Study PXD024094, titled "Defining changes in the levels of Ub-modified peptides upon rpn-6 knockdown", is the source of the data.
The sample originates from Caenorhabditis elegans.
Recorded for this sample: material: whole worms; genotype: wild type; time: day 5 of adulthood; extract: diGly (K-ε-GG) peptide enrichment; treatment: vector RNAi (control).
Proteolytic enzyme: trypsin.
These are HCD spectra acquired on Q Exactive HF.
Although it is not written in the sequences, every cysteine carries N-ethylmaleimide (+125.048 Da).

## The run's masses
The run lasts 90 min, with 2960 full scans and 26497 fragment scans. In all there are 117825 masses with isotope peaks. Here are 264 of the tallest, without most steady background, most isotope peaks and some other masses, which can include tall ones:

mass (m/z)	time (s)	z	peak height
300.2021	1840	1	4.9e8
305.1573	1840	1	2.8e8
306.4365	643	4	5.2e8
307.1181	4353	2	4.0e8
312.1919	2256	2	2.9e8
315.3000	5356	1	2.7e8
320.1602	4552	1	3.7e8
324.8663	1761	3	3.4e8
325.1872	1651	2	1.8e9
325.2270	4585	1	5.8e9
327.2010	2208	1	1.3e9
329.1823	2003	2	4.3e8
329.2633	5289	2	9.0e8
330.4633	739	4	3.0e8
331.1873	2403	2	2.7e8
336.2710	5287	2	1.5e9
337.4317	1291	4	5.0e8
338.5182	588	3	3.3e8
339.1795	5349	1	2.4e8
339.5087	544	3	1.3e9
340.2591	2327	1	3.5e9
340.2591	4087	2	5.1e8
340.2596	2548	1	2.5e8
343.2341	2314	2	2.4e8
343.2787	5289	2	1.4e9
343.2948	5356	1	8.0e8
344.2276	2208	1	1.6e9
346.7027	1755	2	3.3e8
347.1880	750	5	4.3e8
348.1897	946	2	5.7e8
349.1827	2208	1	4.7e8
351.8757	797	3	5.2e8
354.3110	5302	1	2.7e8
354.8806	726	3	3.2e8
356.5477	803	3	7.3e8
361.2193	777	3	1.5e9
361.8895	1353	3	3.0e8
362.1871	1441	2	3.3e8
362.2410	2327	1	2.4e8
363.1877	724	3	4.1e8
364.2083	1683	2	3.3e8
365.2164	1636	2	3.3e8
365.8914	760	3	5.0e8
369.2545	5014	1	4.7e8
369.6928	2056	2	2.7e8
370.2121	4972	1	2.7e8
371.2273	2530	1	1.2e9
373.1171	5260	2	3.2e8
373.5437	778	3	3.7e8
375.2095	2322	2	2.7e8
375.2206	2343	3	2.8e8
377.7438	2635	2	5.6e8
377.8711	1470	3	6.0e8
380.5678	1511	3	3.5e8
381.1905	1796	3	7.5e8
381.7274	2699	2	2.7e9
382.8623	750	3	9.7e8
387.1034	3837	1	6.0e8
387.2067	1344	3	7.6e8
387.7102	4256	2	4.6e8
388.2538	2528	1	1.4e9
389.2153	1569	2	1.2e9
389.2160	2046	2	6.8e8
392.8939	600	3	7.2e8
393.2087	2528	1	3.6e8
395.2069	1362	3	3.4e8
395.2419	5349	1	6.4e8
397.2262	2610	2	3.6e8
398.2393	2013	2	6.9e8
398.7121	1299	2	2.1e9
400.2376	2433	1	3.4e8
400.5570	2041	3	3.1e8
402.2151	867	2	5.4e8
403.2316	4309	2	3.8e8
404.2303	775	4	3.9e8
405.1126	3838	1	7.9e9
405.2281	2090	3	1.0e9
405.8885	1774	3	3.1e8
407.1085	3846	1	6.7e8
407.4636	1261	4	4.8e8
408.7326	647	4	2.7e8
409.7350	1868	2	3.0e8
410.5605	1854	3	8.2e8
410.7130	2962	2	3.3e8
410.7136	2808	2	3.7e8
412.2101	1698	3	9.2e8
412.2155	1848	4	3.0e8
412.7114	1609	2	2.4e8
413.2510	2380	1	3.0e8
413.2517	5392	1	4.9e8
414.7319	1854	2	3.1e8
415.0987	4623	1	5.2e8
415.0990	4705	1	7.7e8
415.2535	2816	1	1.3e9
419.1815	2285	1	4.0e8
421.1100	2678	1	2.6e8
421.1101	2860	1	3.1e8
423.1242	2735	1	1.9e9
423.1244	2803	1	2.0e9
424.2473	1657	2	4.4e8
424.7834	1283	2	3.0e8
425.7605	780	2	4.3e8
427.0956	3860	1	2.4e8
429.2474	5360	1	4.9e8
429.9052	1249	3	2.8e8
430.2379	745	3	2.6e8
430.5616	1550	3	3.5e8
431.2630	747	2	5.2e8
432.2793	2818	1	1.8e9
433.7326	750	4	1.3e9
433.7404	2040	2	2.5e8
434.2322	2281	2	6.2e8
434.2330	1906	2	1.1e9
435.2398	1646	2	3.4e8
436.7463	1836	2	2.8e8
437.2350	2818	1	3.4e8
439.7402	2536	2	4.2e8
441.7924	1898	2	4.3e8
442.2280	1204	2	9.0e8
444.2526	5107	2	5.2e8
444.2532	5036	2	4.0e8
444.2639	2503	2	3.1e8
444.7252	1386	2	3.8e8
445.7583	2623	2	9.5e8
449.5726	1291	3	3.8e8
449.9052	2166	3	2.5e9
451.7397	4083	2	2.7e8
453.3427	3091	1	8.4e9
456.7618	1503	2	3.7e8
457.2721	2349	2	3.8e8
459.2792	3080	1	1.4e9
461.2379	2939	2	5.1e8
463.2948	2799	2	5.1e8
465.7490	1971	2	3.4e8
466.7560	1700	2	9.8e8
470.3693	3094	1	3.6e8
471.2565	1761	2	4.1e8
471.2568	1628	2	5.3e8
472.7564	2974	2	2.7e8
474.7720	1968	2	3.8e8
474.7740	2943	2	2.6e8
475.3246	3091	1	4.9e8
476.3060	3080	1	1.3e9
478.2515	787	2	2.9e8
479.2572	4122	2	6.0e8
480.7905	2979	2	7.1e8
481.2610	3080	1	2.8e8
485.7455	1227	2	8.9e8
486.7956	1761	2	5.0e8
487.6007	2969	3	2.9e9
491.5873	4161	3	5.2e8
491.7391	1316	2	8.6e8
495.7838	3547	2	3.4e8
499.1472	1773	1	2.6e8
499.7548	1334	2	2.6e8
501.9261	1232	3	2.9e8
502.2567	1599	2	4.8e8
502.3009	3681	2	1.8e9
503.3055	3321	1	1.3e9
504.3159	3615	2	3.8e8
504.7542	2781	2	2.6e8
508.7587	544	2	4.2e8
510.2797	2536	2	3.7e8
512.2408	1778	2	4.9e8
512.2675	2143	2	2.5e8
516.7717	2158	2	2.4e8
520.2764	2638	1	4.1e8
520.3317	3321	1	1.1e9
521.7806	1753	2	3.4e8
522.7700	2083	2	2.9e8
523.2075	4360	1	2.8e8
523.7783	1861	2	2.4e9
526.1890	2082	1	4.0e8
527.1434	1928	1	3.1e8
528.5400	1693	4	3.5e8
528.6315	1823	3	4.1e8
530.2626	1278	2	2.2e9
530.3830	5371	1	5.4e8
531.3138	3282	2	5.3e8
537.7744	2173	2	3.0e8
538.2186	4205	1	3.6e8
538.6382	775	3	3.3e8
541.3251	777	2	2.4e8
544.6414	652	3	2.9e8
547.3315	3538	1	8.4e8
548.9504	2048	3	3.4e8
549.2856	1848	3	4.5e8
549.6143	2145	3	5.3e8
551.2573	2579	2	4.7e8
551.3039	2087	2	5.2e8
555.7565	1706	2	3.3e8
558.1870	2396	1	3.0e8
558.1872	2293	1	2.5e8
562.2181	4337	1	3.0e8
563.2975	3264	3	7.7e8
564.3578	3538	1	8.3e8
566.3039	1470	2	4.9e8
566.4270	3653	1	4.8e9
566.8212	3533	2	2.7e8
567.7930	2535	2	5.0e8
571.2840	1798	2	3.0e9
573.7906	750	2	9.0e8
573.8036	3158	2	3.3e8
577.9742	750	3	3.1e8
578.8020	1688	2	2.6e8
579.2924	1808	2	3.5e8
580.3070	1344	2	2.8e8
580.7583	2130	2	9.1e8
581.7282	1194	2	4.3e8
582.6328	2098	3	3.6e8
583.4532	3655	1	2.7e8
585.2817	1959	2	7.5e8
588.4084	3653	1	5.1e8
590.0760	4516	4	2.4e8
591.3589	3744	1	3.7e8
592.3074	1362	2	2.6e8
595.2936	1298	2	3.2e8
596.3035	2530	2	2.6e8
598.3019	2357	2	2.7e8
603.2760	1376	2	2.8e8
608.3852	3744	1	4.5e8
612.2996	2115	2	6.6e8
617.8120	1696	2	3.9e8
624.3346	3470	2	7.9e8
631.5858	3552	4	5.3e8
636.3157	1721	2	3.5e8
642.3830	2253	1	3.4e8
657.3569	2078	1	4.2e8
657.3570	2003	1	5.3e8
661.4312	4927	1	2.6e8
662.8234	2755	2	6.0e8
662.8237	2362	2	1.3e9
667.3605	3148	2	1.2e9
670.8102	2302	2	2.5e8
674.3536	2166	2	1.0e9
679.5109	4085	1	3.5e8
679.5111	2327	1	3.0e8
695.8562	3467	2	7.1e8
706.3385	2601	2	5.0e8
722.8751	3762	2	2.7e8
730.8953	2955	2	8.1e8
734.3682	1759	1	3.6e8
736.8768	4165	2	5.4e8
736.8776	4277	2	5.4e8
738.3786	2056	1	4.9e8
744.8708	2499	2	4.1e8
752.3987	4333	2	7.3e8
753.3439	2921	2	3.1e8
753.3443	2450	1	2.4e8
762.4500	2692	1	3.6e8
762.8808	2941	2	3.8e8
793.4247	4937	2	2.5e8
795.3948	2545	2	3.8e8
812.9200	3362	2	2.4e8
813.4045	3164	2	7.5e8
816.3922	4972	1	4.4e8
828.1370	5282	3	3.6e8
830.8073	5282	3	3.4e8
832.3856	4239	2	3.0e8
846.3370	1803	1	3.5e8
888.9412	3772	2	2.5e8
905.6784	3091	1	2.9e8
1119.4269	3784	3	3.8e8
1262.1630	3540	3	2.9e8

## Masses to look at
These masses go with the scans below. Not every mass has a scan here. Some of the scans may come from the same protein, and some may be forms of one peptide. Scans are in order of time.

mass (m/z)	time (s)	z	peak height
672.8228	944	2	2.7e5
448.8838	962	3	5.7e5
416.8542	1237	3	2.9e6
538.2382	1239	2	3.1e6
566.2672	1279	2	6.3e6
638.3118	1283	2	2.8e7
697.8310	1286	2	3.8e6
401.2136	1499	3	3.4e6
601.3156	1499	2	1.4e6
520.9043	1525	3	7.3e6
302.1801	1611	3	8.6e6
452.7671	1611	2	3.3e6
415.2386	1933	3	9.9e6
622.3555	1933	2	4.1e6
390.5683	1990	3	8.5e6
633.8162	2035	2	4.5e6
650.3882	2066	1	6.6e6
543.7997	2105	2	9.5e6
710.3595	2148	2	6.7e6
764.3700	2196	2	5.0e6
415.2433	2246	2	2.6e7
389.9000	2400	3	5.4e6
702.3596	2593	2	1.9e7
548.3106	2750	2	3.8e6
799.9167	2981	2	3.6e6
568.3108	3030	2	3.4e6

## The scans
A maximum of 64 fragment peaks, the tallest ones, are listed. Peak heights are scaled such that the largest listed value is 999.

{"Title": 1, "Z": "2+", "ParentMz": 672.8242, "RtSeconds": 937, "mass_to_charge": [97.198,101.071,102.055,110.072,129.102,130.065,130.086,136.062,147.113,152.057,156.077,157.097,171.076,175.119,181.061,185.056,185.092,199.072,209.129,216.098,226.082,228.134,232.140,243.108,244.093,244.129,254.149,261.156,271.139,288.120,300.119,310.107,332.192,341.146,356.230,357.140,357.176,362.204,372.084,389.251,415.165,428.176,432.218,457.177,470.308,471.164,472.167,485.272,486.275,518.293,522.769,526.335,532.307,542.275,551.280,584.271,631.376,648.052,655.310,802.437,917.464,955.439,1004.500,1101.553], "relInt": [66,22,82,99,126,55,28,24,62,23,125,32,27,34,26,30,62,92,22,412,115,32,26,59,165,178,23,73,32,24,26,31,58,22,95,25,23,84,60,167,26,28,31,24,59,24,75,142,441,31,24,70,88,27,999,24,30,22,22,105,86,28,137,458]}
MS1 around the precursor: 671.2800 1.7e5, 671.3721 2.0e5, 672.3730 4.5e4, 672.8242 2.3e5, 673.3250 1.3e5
Annotation:
  102.055 immonium E
  129.102 y1-H2O
  130.086 y1-NH3
  147.113 y1
  157.097 int. PS-CO
  185.092 int. PS
  216.098 a2
  226.082 b2-H2O
  228.134 int. NI
  244.093 b2
  300.119 int. PSD
  341.146 b3
  357.140 int. PSDG
  357.176 int. NIE
  389.251 y2
  428.176 b4
  485.272 int. IEK[GG]
  518.293 y3
  542.275 y9-H2O++
  551.280 y9++
  584.271 int. PSDGNI
  631.376 y4
  802.437 y6
  917.464 y7
  1004.500 y8
  1101.553 y9
Interpretation: NEPSDGNIEK[GG]K
Est. probability: 0.98
Source protein: Uncharacterized protein (CELE_K07A1.17, Q09EE6)

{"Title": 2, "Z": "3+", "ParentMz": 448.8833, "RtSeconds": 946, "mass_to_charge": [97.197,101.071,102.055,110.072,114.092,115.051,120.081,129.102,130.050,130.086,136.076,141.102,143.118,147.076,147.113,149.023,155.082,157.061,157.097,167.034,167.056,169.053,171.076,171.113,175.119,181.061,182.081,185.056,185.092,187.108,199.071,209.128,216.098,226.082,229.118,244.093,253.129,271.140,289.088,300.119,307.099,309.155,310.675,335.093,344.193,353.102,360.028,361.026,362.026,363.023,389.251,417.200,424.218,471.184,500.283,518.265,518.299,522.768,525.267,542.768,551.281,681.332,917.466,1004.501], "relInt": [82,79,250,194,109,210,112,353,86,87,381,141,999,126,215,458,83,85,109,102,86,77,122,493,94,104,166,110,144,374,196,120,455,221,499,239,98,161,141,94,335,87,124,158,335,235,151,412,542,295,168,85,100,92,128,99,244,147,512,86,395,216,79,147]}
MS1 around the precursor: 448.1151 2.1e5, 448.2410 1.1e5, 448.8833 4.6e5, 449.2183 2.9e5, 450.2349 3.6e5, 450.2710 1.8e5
The same neutral mass as scan 1, in a different charge state and at about the same time. The peaks in common include that scan's b2, y1, y2, y7, y8 and y9++.
Annotation:
  102.055 immonium E
  129.102 y1-H2O
  130.086 y1-NH3
  147.113 y1
  216.098 a2
  226.082 b2-H2O
  244.093 b2
  389.251 y2
  500.283 y3-H2O
  542.768 y9-NH3++
  551.281 y9++
  917.466 y7
  1004.501 y8
Interpretation: NEPSDGNIEK[GG]K
Est. probability: 0.99
Source protein: Uncharacterized protein (CELE_K07A1.17, Q09EE6)

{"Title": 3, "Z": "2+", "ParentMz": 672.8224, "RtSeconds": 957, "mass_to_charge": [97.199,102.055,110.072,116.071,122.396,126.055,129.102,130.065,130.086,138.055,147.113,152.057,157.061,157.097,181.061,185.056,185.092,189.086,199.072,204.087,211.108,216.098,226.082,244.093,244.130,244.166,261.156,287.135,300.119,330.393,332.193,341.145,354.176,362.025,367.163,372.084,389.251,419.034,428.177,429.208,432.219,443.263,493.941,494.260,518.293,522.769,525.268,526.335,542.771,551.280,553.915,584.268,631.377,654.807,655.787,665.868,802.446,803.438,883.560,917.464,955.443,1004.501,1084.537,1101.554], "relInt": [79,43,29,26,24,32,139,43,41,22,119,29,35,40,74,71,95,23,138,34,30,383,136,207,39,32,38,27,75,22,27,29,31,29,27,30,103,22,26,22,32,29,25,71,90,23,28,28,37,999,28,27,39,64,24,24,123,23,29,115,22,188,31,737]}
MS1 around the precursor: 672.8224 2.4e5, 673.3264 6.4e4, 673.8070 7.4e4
Same neutral mass as scan 2, at another charge and at about the same time. Recurring here: scan 2's b2, y1, y2, y7, y8 and y9++.
Annotation:
  102.055 immonium E
  129.102 y1-H2O
  130.086 y1-NH3
  147.113 y1
  157.097 int. PS-CO
  185.092 int. PS
  216.098 a2
  226.082 b2-H2O
  244.093 b2
  300.119 int. PSD
  341.145 b3
  389.251 y2
  428.177 b4
  518.293 y3
  542.771 y9-NH3++
  551.280 y9++
  584.268 int. PSDGNI
  631.377 y4
  802.446 y6
  917.464 y7
  1004.501 y8
  1101.554 y9
Interpretation: NEPSDGNIEK[GG]K
Est. probability: 0.99
Source protein: Uncharacterized protein (CELE_K07A1.17, Q09EE6)

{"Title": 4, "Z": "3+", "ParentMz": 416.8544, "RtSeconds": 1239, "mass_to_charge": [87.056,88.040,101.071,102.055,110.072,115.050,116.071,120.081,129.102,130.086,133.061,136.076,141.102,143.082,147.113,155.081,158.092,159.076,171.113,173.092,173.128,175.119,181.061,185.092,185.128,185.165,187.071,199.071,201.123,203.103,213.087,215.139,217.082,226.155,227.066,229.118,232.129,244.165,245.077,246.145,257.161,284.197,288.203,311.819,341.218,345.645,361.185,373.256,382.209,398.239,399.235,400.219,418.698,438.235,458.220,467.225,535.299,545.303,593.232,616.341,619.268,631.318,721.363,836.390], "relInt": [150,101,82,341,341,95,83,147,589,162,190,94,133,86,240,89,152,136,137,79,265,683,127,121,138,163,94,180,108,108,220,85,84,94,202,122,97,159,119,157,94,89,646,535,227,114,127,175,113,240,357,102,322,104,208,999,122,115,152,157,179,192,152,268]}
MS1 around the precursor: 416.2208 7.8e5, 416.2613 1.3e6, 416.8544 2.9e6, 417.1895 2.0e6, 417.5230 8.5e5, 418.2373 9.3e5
Annotation:
  88.040 immonium D
  102.055 a1
  110.072 immonium H
  129.102 y1-H2O
  130.086 y1-NH3
  147.113 y1
  171.113 y3++
  217.082 a2
  226.155 y2-H2O
  227.066 b2-H2O
  244.165 y2
  245.077 b2
  311.819 y9+++
  341.218 y3
  361.185 y7++
  398.239 y4
  418.698 y8++
  458.220 y9-H2O++
  467.225 y9++
  535.299 y5
  593.232 int. PDADHG
  721.363 y7
  836.390 y8
Interpretation: EDAPDADHGPPK
Est. probability: 0.99
Source protein: Kettin homolog (ketn-1, V6CLP5)

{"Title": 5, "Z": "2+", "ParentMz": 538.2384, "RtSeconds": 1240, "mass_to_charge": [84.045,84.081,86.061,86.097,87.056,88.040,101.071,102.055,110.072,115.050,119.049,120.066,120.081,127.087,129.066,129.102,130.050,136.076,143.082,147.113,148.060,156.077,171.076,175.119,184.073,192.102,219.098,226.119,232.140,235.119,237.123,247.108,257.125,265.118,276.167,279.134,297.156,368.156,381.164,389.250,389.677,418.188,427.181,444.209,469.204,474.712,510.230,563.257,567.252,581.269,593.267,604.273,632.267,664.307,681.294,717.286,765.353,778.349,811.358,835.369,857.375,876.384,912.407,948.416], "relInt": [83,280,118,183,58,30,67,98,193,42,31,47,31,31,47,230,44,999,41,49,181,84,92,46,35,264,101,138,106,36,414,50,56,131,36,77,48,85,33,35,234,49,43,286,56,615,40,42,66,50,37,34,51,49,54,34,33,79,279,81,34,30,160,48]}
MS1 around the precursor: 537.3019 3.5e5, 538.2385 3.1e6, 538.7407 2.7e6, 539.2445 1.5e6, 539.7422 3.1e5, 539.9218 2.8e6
Annotation:
  84.045 immonium E-H2O
  101.071 immonium Q
  102.055 immonium E
  110.072 immonium H
  130.050 y1-H2O
  136.076 immonium Y
  148.060 y1
  219.098 y2
  226.119 int. PQ
  235.119 int. HP
  237.123 a2
  247.108 b2-H2O
  265.118 b2
  297.156 int. PQA
  368.156 int. TEH
  427.181 y4-NH3
  444.209 y4
  469.204 int. TTEH
  563.257 y5-H2O
  581.269 y5
  604.273 a5
  632.267 b5
  811.358 y7
  857.375 b7
  912.407 y8
Interpretation: YTTEHPQAE
Est. probability: 0.99
Source protein: Protein F37C4.5 (F37C4.5, O44400)

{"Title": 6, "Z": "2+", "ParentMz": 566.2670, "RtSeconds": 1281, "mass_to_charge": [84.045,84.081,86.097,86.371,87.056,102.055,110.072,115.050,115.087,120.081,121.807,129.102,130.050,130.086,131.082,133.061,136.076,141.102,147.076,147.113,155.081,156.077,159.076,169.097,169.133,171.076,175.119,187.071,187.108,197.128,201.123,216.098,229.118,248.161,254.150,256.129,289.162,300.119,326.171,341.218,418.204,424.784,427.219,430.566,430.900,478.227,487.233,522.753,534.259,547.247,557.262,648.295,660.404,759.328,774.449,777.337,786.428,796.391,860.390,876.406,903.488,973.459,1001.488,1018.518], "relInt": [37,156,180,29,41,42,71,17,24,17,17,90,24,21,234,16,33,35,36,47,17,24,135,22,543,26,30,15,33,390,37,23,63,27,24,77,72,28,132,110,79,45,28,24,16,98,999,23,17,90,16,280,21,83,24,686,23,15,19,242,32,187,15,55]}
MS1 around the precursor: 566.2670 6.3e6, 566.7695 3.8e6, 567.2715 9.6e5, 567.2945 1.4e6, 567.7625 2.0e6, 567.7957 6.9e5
Annotation:
  84.045 immonium E-H2O
  87.056 int. GG-CO
  102.055 immonium E
  115.050 int. GG
  131.082 a2
  141.102 int. AP-CO
  159.076 b2
  169.097 int. AP
  169.133 int. PV-CO
  175.119 y1
  187.071 int. EG
  197.128 int. PV
  201.123 int. VE-CO
  229.118 int. VE
  256.129 b3
  289.162 y3
  326.171 int. PVE
  418.204 y4
  427.219 int. PVET
  478.227 y9-H2O++
  487.233 y9++
  522.753 y10++
  547.247 y5
  557.262 precursor-H2O++
  648.295 y6
  759.328 y7-H2O
  777.337 y7
  876.406 y8
  973.459 y9
Interpretation: SAPVETEEGGR
Est. probability: 0.99
Source protein: Kettin homolog (ketn-1, V6CLP5)

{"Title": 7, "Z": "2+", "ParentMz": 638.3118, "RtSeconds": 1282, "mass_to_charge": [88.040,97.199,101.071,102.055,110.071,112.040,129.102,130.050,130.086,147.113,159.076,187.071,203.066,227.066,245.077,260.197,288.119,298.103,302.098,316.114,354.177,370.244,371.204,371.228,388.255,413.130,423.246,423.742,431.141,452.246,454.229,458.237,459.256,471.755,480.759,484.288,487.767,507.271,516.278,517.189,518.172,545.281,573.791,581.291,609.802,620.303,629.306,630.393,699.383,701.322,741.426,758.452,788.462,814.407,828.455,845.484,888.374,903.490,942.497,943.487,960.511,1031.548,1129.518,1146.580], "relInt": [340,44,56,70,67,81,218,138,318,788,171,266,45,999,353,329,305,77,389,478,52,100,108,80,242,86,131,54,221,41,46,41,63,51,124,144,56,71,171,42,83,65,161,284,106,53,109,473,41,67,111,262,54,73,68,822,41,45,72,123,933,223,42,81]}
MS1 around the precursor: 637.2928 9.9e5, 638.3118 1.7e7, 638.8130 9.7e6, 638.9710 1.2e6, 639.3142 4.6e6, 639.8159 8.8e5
Annotation:
  88.040 immonium D
  101.071 immonium Q
  102.055 a1
  129.102 y1-H2O
  130.050 b1
  130.086 y1-NH3
  147.113 y1
  159.076 int. DA-CO
  187.071 int. DA
  203.066 int. DS
  227.066 b2-H2O
  245.077 b2
  260.197 y2
  288.119 a3
  298.103 b3-H2O
  302.098 int. DAD
  316.114 b3
  370.244 y3-H2O
  371.204 int. QK[GG]
  371.228 y3-NH3
  388.255 y3
  413.130 b4-H2O
  423.246 y6++
  431.141 b4
  458.237 int. SQK[GG]
  471.755 y7-H2O++
  480.759 y7++
  484.288 int. K[GG]QI
  507.271 y8-H2O++
  516.278 y8++
  518.172 b5
  573.791 y9++
  629.306 precursor-H2O++
  630.393 y4
  741.426 y5-NH3
  758.452 y5
  828.455 y6-NH3
  845.484 y6
  888.374 b7
  942.497 y7-H2O
  943.487 y7-NH3
  960.511 y7
  1031.548 y8
  1129.518 b9
  1146.580 y9
Interpretation: [Acetyl]-SDADSQK[GG]QIK
Est. probability: 0.99
Source protein: Skp1-related protein (skr-3, G5EE67)

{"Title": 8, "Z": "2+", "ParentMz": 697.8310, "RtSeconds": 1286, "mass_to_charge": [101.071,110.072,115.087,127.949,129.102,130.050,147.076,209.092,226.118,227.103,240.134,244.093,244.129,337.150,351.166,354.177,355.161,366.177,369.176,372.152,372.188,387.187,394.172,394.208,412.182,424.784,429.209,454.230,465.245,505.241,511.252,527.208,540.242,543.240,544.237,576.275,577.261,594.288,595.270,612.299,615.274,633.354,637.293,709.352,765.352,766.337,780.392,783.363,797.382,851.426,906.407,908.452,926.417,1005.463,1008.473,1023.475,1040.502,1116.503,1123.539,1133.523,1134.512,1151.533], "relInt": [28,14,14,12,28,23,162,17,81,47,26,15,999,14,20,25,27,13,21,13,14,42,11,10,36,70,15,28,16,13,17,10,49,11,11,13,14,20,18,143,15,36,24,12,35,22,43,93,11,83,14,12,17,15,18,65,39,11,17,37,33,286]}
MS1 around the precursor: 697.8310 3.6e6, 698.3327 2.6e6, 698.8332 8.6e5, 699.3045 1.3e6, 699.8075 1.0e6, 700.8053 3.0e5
Annotation:
  101.071 immonium Q
  130.050 y1-NH3
  147.076 y1
  226.118 y2-H2O
  227.103 y2-NH3
  240.134 b2-H2O
  244.093 int. DQ
  244.129 y2
  354.177 y3-H2O
  355.161 y3-NH3
  369.176 b3-H2O
  372.152 int. AGDQ
  372.188 y3
  387.187 b3
  394.208 int. PQPA
  412.182 int. PAAGD
  465.245 int. PQPAA
  527.208 y5-NH3
  540.242 int. PAAGDQ
  544.237 y5
  576.275 b11++
  594.288 b5-H2O
  595.270 b5-NH3
  612.299 b5
  615.274 y6
  709.352 b6
  765.352 y8-H2O
  766.337 y8-NH3
  780.392 b7
  783.363 y8
  851.426 b8
  908.452 b9
  1005.463 b10-H2O
  1008.473 y10
  1023.475 b10
  1123.539 a11
  1133.523 b11-H2O
  1134.512 b11-NH3
  1151.533 b11
Interpretation: KEEPQPAAGDQPQ
Est. probability: 0.99
Source protein: Heat shock protein 110 (hsp-110, Q05036)

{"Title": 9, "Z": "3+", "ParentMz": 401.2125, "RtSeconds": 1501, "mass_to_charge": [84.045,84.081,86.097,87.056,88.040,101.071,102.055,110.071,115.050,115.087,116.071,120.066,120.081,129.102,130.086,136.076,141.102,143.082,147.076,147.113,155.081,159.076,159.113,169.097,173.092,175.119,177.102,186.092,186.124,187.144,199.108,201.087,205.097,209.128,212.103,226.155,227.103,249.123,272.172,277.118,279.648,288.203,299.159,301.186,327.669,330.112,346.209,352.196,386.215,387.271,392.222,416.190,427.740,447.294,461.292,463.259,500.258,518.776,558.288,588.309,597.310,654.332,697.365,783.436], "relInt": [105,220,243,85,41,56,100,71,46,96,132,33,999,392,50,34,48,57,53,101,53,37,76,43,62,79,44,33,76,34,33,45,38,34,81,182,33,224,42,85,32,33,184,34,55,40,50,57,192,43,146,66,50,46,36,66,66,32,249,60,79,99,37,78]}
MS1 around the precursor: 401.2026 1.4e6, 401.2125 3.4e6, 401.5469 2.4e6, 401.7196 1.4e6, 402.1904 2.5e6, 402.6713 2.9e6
Annotation:
  84.045 immonium E-H2O
  84.081 immonium K-NH3
  88.040 immonium D
  101.071 immonium Q
  102.055 immonium E
  120.081 immonium F
  129.102 y1-H2O
  130.086 y1-NH3
  147.113 y1
  249.123 a2
  277.118 b2
  279.648 y5++
  346.209 y3
  392.222 y7++
  427.740 y8++
  463.259 y9++
  518.776 y10-H2O++
  558.288 y5
  783.436 y7
Interpretation: FEAAPKPDAQK
Est. probability: 0.99
Source protein: Kettin homolog (ketn-1, V6CLP5)

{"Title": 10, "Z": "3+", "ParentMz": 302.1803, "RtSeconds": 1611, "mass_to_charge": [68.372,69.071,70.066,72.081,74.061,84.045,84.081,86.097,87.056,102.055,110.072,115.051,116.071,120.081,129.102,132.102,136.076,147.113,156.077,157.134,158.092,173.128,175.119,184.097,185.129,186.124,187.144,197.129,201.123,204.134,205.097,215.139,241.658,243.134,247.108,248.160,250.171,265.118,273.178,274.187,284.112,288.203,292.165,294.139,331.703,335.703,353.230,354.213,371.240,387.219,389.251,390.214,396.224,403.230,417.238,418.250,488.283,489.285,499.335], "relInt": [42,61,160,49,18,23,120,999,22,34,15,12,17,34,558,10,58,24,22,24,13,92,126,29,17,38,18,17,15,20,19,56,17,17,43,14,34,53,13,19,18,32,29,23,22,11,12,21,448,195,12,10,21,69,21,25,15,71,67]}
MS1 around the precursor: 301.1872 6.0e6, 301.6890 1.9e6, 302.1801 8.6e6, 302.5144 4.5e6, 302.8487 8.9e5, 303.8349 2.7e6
Annotation:
  70.066 immonium P
  72.081 immonium V
  84.045 immonium E-H2O
  84.081 immonium K-NH3
  86.097 immonium L/I
  102.055 immonium E
  136.076 immonium Y
  158.092 y1-NH3
  175.119 y1
  186.124 y3++
  197.129 int. PV
  215.139 a2
  241.658 y4-NH3++
  243.134 b2
  250.171 y4++
  274.187 y2
  292.165 int. YK
  331.703 y5++
  353.230 y3-H2O
  354.213 y3-NH3
  371.240 y3
  387.219 y6-H2O++
  396.224 y6++
  488.283 int. YKPV
  499.335 y4
Interpretation: IEYKPVR
Est. probability: 0.95
Source protein: Protein F37C4.5 (F37C4.5, O44400)

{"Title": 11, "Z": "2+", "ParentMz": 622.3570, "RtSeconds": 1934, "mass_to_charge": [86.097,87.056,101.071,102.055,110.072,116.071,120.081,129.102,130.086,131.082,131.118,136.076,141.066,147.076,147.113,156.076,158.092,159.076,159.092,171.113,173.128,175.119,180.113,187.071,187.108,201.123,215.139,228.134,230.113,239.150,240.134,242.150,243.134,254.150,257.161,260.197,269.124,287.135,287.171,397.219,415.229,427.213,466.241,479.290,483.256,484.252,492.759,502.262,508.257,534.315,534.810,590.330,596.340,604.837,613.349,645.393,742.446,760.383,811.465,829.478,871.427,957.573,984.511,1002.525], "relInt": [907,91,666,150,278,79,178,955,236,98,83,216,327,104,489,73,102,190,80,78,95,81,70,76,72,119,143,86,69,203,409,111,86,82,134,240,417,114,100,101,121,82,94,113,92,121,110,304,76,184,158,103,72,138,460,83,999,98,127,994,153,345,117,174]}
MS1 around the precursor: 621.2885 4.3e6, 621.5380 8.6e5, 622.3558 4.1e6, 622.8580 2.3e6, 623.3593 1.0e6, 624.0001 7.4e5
Annotation:
  86.097 immonium L/I
  87.056 immonium N
  101.071 immonium Q
  129.102 y1-H2O
  130.086 y1-NH3
  131.082 a2
  141.066 b2-H2O
  147.113 y1
  159.076 b2
  228.134 int. NL
  230.113 int. TQ
  257.161 int. QK
  260.197 y2
  269.124 b3-H2O
  287.135 b3
  397.219 b4-H2O
  415.229 b4
  427.213 b9-H2O++
  479.290 y9++
  483.256 int. PGTNL
  484.252 b5-H2O
  492.759 b10++
  502.262 b5
  534.315 y10-H2O++
  534.810 y10-NH3++
  596.340 int. PGTNLL
  613.349 precursor-H2O++
  645.393 y6
  742.446 y7
  811.465 y8-H2O
  829.478 y8
  871.427 b9
  957.573 y9
  984.511 b10
Interpretation: GTQKSPGTNLLK
Est. probability: 0.98
Source protein: SCP domain-containing protein (scl-2, Q20603)

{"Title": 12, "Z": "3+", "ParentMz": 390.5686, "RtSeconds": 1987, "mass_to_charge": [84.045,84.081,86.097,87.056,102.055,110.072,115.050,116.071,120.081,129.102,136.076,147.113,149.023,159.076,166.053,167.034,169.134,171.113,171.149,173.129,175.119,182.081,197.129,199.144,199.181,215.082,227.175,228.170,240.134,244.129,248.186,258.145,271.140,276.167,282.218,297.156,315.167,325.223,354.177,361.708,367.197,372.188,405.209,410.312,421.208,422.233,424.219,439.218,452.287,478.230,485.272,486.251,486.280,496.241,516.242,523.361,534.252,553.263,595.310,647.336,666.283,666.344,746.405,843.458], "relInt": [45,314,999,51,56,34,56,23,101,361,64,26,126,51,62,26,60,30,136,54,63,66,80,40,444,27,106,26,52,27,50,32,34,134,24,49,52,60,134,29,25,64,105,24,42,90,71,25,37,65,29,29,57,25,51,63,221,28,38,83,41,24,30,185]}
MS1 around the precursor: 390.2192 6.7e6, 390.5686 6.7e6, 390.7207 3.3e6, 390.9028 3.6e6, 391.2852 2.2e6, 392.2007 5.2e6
Annotation:
  84.045 immonium E-H2O
  84.081 immonium K-NH3
  86.097 immonium L/I
  102.055 immonium E
  169.134 int. PV-CO
  171.149 a2
  175.119 y1
  197.129 int. PV
  199.144 b2
  228.170 int. VK
  276.167 y2
  315.167 y5-H2O++
  325.223 int. VKP
  405.209 y3
  422.233 y7++
  486.280 y8++
  516.242 y4-H2O
  523.361 b5
  534.252 y4
  647.336 y5
  746.405 y6
  843.458 y7
Interpretation: VVKPVIEETR
Est. probability: 0.99
Source protein: Kettin homolog (ketn-1, V6CLP5)

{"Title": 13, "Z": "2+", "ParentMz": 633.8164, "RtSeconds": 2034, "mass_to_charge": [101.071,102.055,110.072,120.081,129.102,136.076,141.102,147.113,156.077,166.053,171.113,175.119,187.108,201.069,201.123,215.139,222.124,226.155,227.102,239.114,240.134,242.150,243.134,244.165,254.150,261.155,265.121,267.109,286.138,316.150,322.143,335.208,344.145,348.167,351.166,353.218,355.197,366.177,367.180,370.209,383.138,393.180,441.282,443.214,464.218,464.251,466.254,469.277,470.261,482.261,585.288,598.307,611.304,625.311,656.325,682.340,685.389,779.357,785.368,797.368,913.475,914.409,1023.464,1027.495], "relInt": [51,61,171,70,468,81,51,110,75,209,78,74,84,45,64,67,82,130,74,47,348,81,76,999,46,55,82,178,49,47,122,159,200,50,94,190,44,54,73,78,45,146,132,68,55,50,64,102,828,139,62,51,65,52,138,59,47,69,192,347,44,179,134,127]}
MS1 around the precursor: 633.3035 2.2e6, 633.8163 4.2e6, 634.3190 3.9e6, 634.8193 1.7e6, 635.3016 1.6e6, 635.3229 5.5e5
Annotation:
  101.071 immonium Q
  102.055 immonium E
  129.102 y1-H2O
  147.113 y1
  215.139 int. LE-CO
  222.124 b2-H2O
  226.155 y2-H2O
  227.102 int. PE
  240.134 b2
  243.134 int. LE
  244.165 y2
  335.208 b3-H2O
  353.218 b3
  355.197 y3-H2O
  443.214 int. LEEA
  464.251 b4-H2O
  470.261 y4
  482.261 b4
  585.288 y5
  611.304 b5
  656.325 y6
  682.340 b6
  779.357 b7-H2O
  785.368 y7
  797.368 b7
  914.409 y8
  1023.464 b9
  1027.495 y9
Interpretation: [Gln->pyro-Glu]-QKLEEADPEPK
Est. probability: 0.99
Source protein: Kettin homolog (ketn-1, V6CLP5)

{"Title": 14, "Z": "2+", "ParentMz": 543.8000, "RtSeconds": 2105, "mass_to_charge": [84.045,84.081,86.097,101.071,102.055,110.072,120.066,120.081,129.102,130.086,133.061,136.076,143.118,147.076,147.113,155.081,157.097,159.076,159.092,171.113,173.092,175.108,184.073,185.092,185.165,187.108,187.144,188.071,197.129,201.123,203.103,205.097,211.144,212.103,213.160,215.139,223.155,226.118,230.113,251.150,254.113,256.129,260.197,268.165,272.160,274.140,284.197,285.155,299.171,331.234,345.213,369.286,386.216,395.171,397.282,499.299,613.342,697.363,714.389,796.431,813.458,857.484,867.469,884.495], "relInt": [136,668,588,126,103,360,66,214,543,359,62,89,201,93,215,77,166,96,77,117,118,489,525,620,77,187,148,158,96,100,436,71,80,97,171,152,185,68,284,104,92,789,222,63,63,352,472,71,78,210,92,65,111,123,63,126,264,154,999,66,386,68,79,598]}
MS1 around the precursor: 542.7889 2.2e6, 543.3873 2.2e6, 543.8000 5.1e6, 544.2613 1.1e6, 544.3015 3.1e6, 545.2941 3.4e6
Annotation:
  86.097 immonium L/I
  133.061 y1
  143.118 int. AV-CO
  155.081 int. TA-H2O
  171.113 int. AV
  173.092 int. TA
  175.108 a2
  185.092 b2-H2O
  201.123 int. VT
  203.103 b2
  212.103 y2-H2O
  230.113 y2
  256.129 b3-H2O
  272.160 int. TAV
  274.140 b3
  386.216 y3
  499.299 y4
  613.342 y5
  697.363 y6-NH3
  714.389 y6
  796.431 y7-NH3
  813.458 y7
  857.484 b8
  867.469 y8-NH3
  884.495 y8
Interpretation: TTAVTNLRPN
Est. probability: 0.99
Source protein: Protein F37C4.5 (F37C4.5, O44400)

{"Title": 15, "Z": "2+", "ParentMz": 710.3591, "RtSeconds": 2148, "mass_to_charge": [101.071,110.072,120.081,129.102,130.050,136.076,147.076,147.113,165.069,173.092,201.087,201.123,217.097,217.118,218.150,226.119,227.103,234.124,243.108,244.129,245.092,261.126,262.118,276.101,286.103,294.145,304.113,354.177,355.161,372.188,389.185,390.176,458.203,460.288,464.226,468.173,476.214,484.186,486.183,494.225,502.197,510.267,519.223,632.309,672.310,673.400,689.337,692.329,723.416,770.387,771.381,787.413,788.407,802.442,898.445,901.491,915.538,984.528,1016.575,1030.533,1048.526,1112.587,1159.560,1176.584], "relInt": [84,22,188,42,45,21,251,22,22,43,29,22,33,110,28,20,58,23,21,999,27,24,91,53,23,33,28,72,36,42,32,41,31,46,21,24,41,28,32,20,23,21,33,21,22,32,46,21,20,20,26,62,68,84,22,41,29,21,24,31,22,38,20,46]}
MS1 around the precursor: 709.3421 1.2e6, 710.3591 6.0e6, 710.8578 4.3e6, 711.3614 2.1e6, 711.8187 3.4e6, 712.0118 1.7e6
Annotation:
  101.071 immonium Q
  120.081 immonium F
  130.050 y1-NH3
  147.076 y1
  226.119 y2-H2O
  227.103 y2-NH3
  234.124 a2
  243.108 int. NQ
  244.129 y2
  245.092 b2-NH3
  261.126 int. IM[Oxidation]
  262.118 b2
  276.101 int. M[Oxidation]Q
  354.177 y3-H2O
  355.161 y3-NH3
  372.188 y3
  389.185 int. IM[Oxidation]Q
  390.176 b3
  502.197 y4-NH3
  519.223 y4
  632.309 y5
  672.310 b5-NH3
  689.337 b5
  770.387 b6-H2O
  771.381 b6-NH3
  788.407 b6
  901.491 b7
  984.528 b8-CH4SO
  1030.533 y8
  1048.526 b8
  1112.587 b9-CH4SO
  1159.560 b9-NH3
  1176.584 b9
Interpretation: FNQGK[GG]VIM[Oxidation]QPQ
Est. probability: 0.99
Source protein: Uncharacterized protein (CELE_K07A1.17, Q09EE6)

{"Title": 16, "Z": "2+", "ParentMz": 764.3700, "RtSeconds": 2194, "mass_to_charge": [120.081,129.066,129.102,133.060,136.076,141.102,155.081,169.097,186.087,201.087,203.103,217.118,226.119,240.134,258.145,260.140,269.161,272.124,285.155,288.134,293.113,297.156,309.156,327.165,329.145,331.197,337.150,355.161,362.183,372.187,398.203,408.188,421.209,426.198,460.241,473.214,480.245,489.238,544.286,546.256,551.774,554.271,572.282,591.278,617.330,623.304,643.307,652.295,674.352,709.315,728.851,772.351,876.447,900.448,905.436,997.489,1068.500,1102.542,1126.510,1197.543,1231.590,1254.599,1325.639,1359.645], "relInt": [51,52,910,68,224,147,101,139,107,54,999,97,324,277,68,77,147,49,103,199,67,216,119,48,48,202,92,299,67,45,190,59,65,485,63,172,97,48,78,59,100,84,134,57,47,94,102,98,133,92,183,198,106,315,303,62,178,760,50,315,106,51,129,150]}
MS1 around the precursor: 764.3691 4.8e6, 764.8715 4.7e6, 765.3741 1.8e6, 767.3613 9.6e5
Annotation:
  129.066 int. GA
  136.076 immonium Y
  141.102 a2
  155.081 int. PG
  169.097 b2
  201.087 int. AE
  203.103 y2
  226.119 b3
  240.134 int. EK-H2O
  258.145 int. EK
  269.161 a4
  293.113 int. YE
  297.156 b4
  331.197 y3
  355.161 int. PGAE
  398.203 a5
  408.188 b5-H2O
  421.209 int. YEK
  426.198 b5
  460.241 y4
  480.245 int. PEGPV
  551.774 y10++
  617.330 int. PVYEK
  623.304 y5
  643.307 y12-NH3++
  652.295 b7
  709.315 b8
  728.851 y14++
  876.447 y8
  905.436 b10
  1068.500 b11
  1102.542 y10
  1197.543 b12
  1231.590 y11
  1325.639 b13
  1359.645 y13
Interpretation: APGAEPEGPVYEKPS
Est. probability: 0.99
Source protein: Kettin homolog (ketn-1, V6CLP5)

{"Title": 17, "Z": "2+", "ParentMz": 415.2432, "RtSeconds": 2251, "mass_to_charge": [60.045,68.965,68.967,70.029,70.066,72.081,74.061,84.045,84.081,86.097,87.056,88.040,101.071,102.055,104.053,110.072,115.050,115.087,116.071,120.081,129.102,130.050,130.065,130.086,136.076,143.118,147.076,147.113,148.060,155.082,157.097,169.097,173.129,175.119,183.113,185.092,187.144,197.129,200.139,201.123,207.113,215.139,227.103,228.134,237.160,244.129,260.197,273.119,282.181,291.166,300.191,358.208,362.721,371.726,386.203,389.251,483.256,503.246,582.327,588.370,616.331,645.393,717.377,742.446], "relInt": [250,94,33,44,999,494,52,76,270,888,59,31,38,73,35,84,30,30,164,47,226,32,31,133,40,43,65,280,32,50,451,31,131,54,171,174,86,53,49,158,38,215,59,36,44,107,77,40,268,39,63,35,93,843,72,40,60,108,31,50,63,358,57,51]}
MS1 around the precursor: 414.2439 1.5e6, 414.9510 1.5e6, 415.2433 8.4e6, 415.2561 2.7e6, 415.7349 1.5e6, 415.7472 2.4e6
Against scan 11, this peptide measures about 414.23 Da lighter. Shared peaks include scan 11's y1, y2, y6 and y7.
Annotation:
  60.045 a1
  70.066 immonium P
  74.061 immonium T
  84.081 immonium K-NH3
  86.097 immonium L/I
  87.056 immonium N
  129.102 y1-H2O
  130.086 y1-NH3
  147.113 y1
  155.082 int. PG
  157.097 a2
  185.092 b2
  200.139 int. NL-CO
  228.134 int. NL
  260.197 y2
  273.119 int. GTN
  362.721 y7-H2O++
  371.726 y7++
  386.203 int. GTNL
  483.256 int. PGTNL
  588.370 y5
  645.393 y6
  742.446 y7
Interpretation: SPGTNLLK
Est. probability: 0.98
Source protein: SCP domain-containing protein (scl-2, Q20603)

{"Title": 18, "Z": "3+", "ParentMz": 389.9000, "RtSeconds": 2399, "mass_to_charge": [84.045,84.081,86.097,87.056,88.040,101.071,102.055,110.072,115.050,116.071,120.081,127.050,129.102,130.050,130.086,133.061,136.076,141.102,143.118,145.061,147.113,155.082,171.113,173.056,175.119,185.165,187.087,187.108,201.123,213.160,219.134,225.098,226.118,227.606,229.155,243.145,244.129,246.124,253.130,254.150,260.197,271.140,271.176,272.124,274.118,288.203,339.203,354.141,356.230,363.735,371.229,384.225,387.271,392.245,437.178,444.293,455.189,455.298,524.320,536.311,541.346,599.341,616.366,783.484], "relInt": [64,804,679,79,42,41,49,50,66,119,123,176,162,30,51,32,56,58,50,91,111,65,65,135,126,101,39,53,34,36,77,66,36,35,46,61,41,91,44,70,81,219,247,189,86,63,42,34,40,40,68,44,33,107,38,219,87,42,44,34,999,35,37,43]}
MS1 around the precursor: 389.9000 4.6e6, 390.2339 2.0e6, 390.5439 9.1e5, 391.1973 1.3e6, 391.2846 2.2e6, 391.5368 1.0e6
Annotation:
  86.097 immonium L/I
  88.040 immonium D
  145.061 a2
  155.082 int. PG
  173.056 b2
  175.119 y1
  185.165 int. VI-CO
  213.160 int. VI
  244.129 a3
  254.150 int. PGV
  271.176 y5++
  272.124 b3
  288.203 y2
  356.230 int. IK[GG]
  384.225 precursor-NH3+++
  387.271 y3
  392.245 y6++
  444.293 y4
  455.298 int. VIK[GG]
  524.320 y5-NH3
  541.346 y5
  783.484 y6
Interpretation: GDVIK[GG]PGVIR
Est. probability: 0.99
Source protein: DNaJ domain (Prokaryotic heat shock protein) (dnj-19, O16303)

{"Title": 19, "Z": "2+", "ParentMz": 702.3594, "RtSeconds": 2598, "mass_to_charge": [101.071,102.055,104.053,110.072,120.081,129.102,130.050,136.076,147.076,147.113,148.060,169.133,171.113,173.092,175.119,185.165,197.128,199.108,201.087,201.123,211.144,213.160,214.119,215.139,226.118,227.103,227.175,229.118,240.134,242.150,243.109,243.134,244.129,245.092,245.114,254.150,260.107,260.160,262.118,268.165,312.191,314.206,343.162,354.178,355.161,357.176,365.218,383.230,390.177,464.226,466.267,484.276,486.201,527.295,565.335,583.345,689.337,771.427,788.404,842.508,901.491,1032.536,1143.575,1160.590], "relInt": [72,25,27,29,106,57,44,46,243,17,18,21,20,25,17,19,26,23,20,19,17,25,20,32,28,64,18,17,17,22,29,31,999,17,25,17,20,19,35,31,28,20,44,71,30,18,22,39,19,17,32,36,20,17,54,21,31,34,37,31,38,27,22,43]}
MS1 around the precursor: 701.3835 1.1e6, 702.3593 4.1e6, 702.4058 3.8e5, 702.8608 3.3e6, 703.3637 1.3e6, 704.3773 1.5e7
Against scan 15, the neutral mass is about 16.00 Da lighter. Shared peaks include that scan's b2, b3, b5, b6, b7, y1 and y2. Moved by the same mass: scan 15's b8 to 1032.536, b9 to 1160.590.
Annotation:
  101.071 immonium Q
  104.053 immonium M
  120.081 immonium F
  130.050 y1-NH3
  147.076 y1
  185.165 int. VI-CO
  213.160 int. VI
  226.118 y2-H2O
  227.103 y2-NH3
  243.109 int. NQ
  244.129 y2
  245.092 b2-NH3
  260.107 int. MQ
  262.118 b2
  354.178 y3-H2O
  355.161 y3-NH3
  390.177 b3
  486.201 y4-NH3
  527.295 int. QGK[GG]V
  689.337 b5
  788.404 b6
  901.491 b7
  1032.536 b8
  1160.590 b9
Interpretation: FNQGK[GG]VIMQPQ
Est. probability: 0.99
Source protein: Uncharacterized protein (CELE_K07A1.17, Q09EE6)

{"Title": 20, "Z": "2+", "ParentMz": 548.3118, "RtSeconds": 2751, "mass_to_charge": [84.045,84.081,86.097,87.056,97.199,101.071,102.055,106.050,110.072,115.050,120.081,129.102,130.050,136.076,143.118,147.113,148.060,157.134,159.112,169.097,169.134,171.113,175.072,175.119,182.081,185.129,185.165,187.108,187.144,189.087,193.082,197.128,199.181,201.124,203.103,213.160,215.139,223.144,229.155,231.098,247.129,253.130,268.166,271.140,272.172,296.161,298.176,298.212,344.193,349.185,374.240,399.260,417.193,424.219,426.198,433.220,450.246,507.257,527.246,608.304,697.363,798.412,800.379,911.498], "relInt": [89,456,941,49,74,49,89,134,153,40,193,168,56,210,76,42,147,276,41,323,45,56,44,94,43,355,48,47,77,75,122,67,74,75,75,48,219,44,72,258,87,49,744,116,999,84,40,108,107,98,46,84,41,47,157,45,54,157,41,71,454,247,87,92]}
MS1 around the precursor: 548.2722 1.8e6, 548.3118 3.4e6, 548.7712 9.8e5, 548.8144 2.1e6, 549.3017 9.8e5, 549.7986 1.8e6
Annotation:
  86.097 immonium L/I
  87.056 immonium N
  157.134 a2
  175.119 y1
  185.129 b2
  272.172 y2
  298.176 int. TPV
  298.212 b3
  349.185 y6++
  399.260 b4
  426.198 int. PVND
  697.363 y6
  798.412 y7
  911.498 y8
Interpretation: ALITPVNDPR
Est. probability: 0.98
Source protein: Kettin homolog (ketn-1, V6CLP5)

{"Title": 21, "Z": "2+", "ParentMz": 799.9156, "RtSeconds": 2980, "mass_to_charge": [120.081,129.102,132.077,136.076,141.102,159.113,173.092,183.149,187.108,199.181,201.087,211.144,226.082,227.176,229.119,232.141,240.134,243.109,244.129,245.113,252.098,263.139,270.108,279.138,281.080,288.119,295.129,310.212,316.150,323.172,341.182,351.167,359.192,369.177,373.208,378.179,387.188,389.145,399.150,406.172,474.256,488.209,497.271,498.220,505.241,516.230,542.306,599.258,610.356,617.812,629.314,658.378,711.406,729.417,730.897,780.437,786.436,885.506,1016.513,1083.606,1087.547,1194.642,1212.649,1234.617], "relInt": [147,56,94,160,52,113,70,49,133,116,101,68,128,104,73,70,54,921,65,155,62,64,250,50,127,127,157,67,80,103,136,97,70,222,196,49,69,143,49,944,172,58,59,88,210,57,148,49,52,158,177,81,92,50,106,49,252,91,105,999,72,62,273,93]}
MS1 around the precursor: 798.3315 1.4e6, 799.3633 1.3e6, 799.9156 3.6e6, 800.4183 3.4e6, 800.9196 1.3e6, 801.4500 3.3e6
Annotation:
  129.102 y1-H2O
  173.092 a2
  201.087 b2
  270.108 b3-H2O
  288.119 b3
  316.150 int. SVE
  359.192 a4
  369.177 b4-H2O
  373.208 y3
  387.188 b4
  474.256 y4
  497.271 int. PTVGAA
  498.220 b5-H2O
  516.230 b5
  542.306 y11++
  658.378 y6
  711.406 y7-H2O
  729.417 y7
  786.436 y8
  885.506 y9
  1083.606 y11
  1194.642 y12-H2O
  1212.649 y12
Interpretation: EASVEPTVGAAITPEK
Est. probability: 0.99
Source protein: Protein F37C4.5 (F37C4.5, O44400)

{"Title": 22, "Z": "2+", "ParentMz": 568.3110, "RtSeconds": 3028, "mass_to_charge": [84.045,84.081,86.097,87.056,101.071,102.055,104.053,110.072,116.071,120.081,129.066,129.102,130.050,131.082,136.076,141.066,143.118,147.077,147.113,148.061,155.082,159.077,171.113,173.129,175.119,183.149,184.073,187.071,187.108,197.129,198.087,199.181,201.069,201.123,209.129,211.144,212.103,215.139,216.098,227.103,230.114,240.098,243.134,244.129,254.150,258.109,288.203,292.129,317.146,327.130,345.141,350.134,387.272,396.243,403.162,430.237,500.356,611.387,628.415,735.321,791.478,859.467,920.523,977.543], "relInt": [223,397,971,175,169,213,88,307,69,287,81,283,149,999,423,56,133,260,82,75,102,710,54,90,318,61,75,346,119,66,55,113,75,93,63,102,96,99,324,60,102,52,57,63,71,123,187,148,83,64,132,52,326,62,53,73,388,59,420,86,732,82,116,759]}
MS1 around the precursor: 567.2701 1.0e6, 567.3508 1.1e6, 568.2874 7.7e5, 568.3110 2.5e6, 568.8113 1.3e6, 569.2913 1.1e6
Annotation:
  84.045 immonium E-H2O
  86.097 immonium L/I
  101.071 immonium Q
  102.055 immonium E
  129.066 int. AG
  131.082 a2
  136.076 immonium Y
  141.066 b2-H2O
  159.077 b2
  175.119 y1
  187.071 int. GE
  198.087 b3-H2O
  216.098 b3
  240.098 int. AGE-H2O
  258.109 int. AGE
  288.203 y2
  292.129 int. YQ
  317.146 a4
  327.130 b4-H2O
  345.141 b4
  350.134 int. GEY
  387.272 y3
  396.243 y6++
  500.356 y4
  611.387 y5-NH3
  628.415 y5
  791.478 y6
  920.523 y7
  977.543 y8
Interpretation: SAGEYQIVIR
Est. probability: 0.99
Source protein: Kettin homolog (ketn-1, V6CLP5)

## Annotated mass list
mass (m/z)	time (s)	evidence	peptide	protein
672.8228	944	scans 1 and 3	NEPSDGNIEK[GG]K	Uncharacterized protein (Q09EE6)
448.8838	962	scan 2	NEPSDGNIEK[GG]K	Uncharacterized protein (Q09EE6)
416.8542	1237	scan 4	EDAPDADHGPPK	ketn-1
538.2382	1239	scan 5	YTTEHPQAE	F37C4.5
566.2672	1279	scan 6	SAPVETEEGGR	ketn-1
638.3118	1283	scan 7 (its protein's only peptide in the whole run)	[Acetyl]-SDADSQK[GG]QIK	skr-3 (rests on one peptide)
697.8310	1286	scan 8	KEEPQPAAGDQPQ	hsp-110
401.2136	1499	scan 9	FEAAPKPDAQK	ketn-1
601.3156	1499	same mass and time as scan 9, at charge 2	FEAAPKPDAQK	ketn-1
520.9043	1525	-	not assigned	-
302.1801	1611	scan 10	IEYKPVR	F37C4.5
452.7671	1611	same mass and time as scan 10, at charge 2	IEYKPVR	F37C4.5
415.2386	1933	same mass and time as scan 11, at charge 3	GTQKSPGTNLLK	scl-2
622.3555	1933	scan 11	GTQKSPGTNLLK	scl-2
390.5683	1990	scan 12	VVKPVIEETR	ketn-1
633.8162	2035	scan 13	[Gln->pyro-Glu]-QKLEEADPEPK	ketn-1
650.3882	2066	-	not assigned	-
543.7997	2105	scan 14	TTAVTNLRPN	F37C4.5
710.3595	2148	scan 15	FNQGK[GG]VIM[Oxidation]QPQ	Uncharacterized protein (Q09EE6)
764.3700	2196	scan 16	APGAEPEGPVYEKPS	ketn-1
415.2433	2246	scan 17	SPGTNLLK	scl-2
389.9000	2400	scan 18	GDVIK[GG]PGVIR	dnj-19
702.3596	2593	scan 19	FNQGK[GG]VIMQPQ	Uncharacterized protein (Q09EE6)
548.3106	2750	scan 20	ALITPVNDPR	ketn-1
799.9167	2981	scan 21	EASVEPTVGAAITPEK	F37C4.5
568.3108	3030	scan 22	SAGEYQIVIR	ketn-1

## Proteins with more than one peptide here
- Scans 1, 2, 3, 15 and 19: 2 peptides of Uncharacterized protein (CELE_K07A1.17, Q09EE6). These scans cover residues 10-20 and 175-185 of its 185 residues.
- Scans 4, 6, 9, 12, 13, 16, 20 and 22: 8 peptides of Kettin homolog (ketn-1, V6CLP5). These scans cover residues 2641-2655, 3072-3081, 3169-3179, 3455-3465, 3574-3585, 4227-4237, 4445-4454 and 4938-4947 of its 4963 residues.
- Scans 5, 10, 14 and 21: 4 peptides of Protein F37C4.5 (F37C4.5, O44400). These scans cover residues 438-444, 464-473, 505-520 and 540-548 of its 556 residues.
- Scans 11 and 17: 2 peptides of SCP domain-containing protein (scl-2, Q20603). These scans cover residues 46-57 of its 207 residues.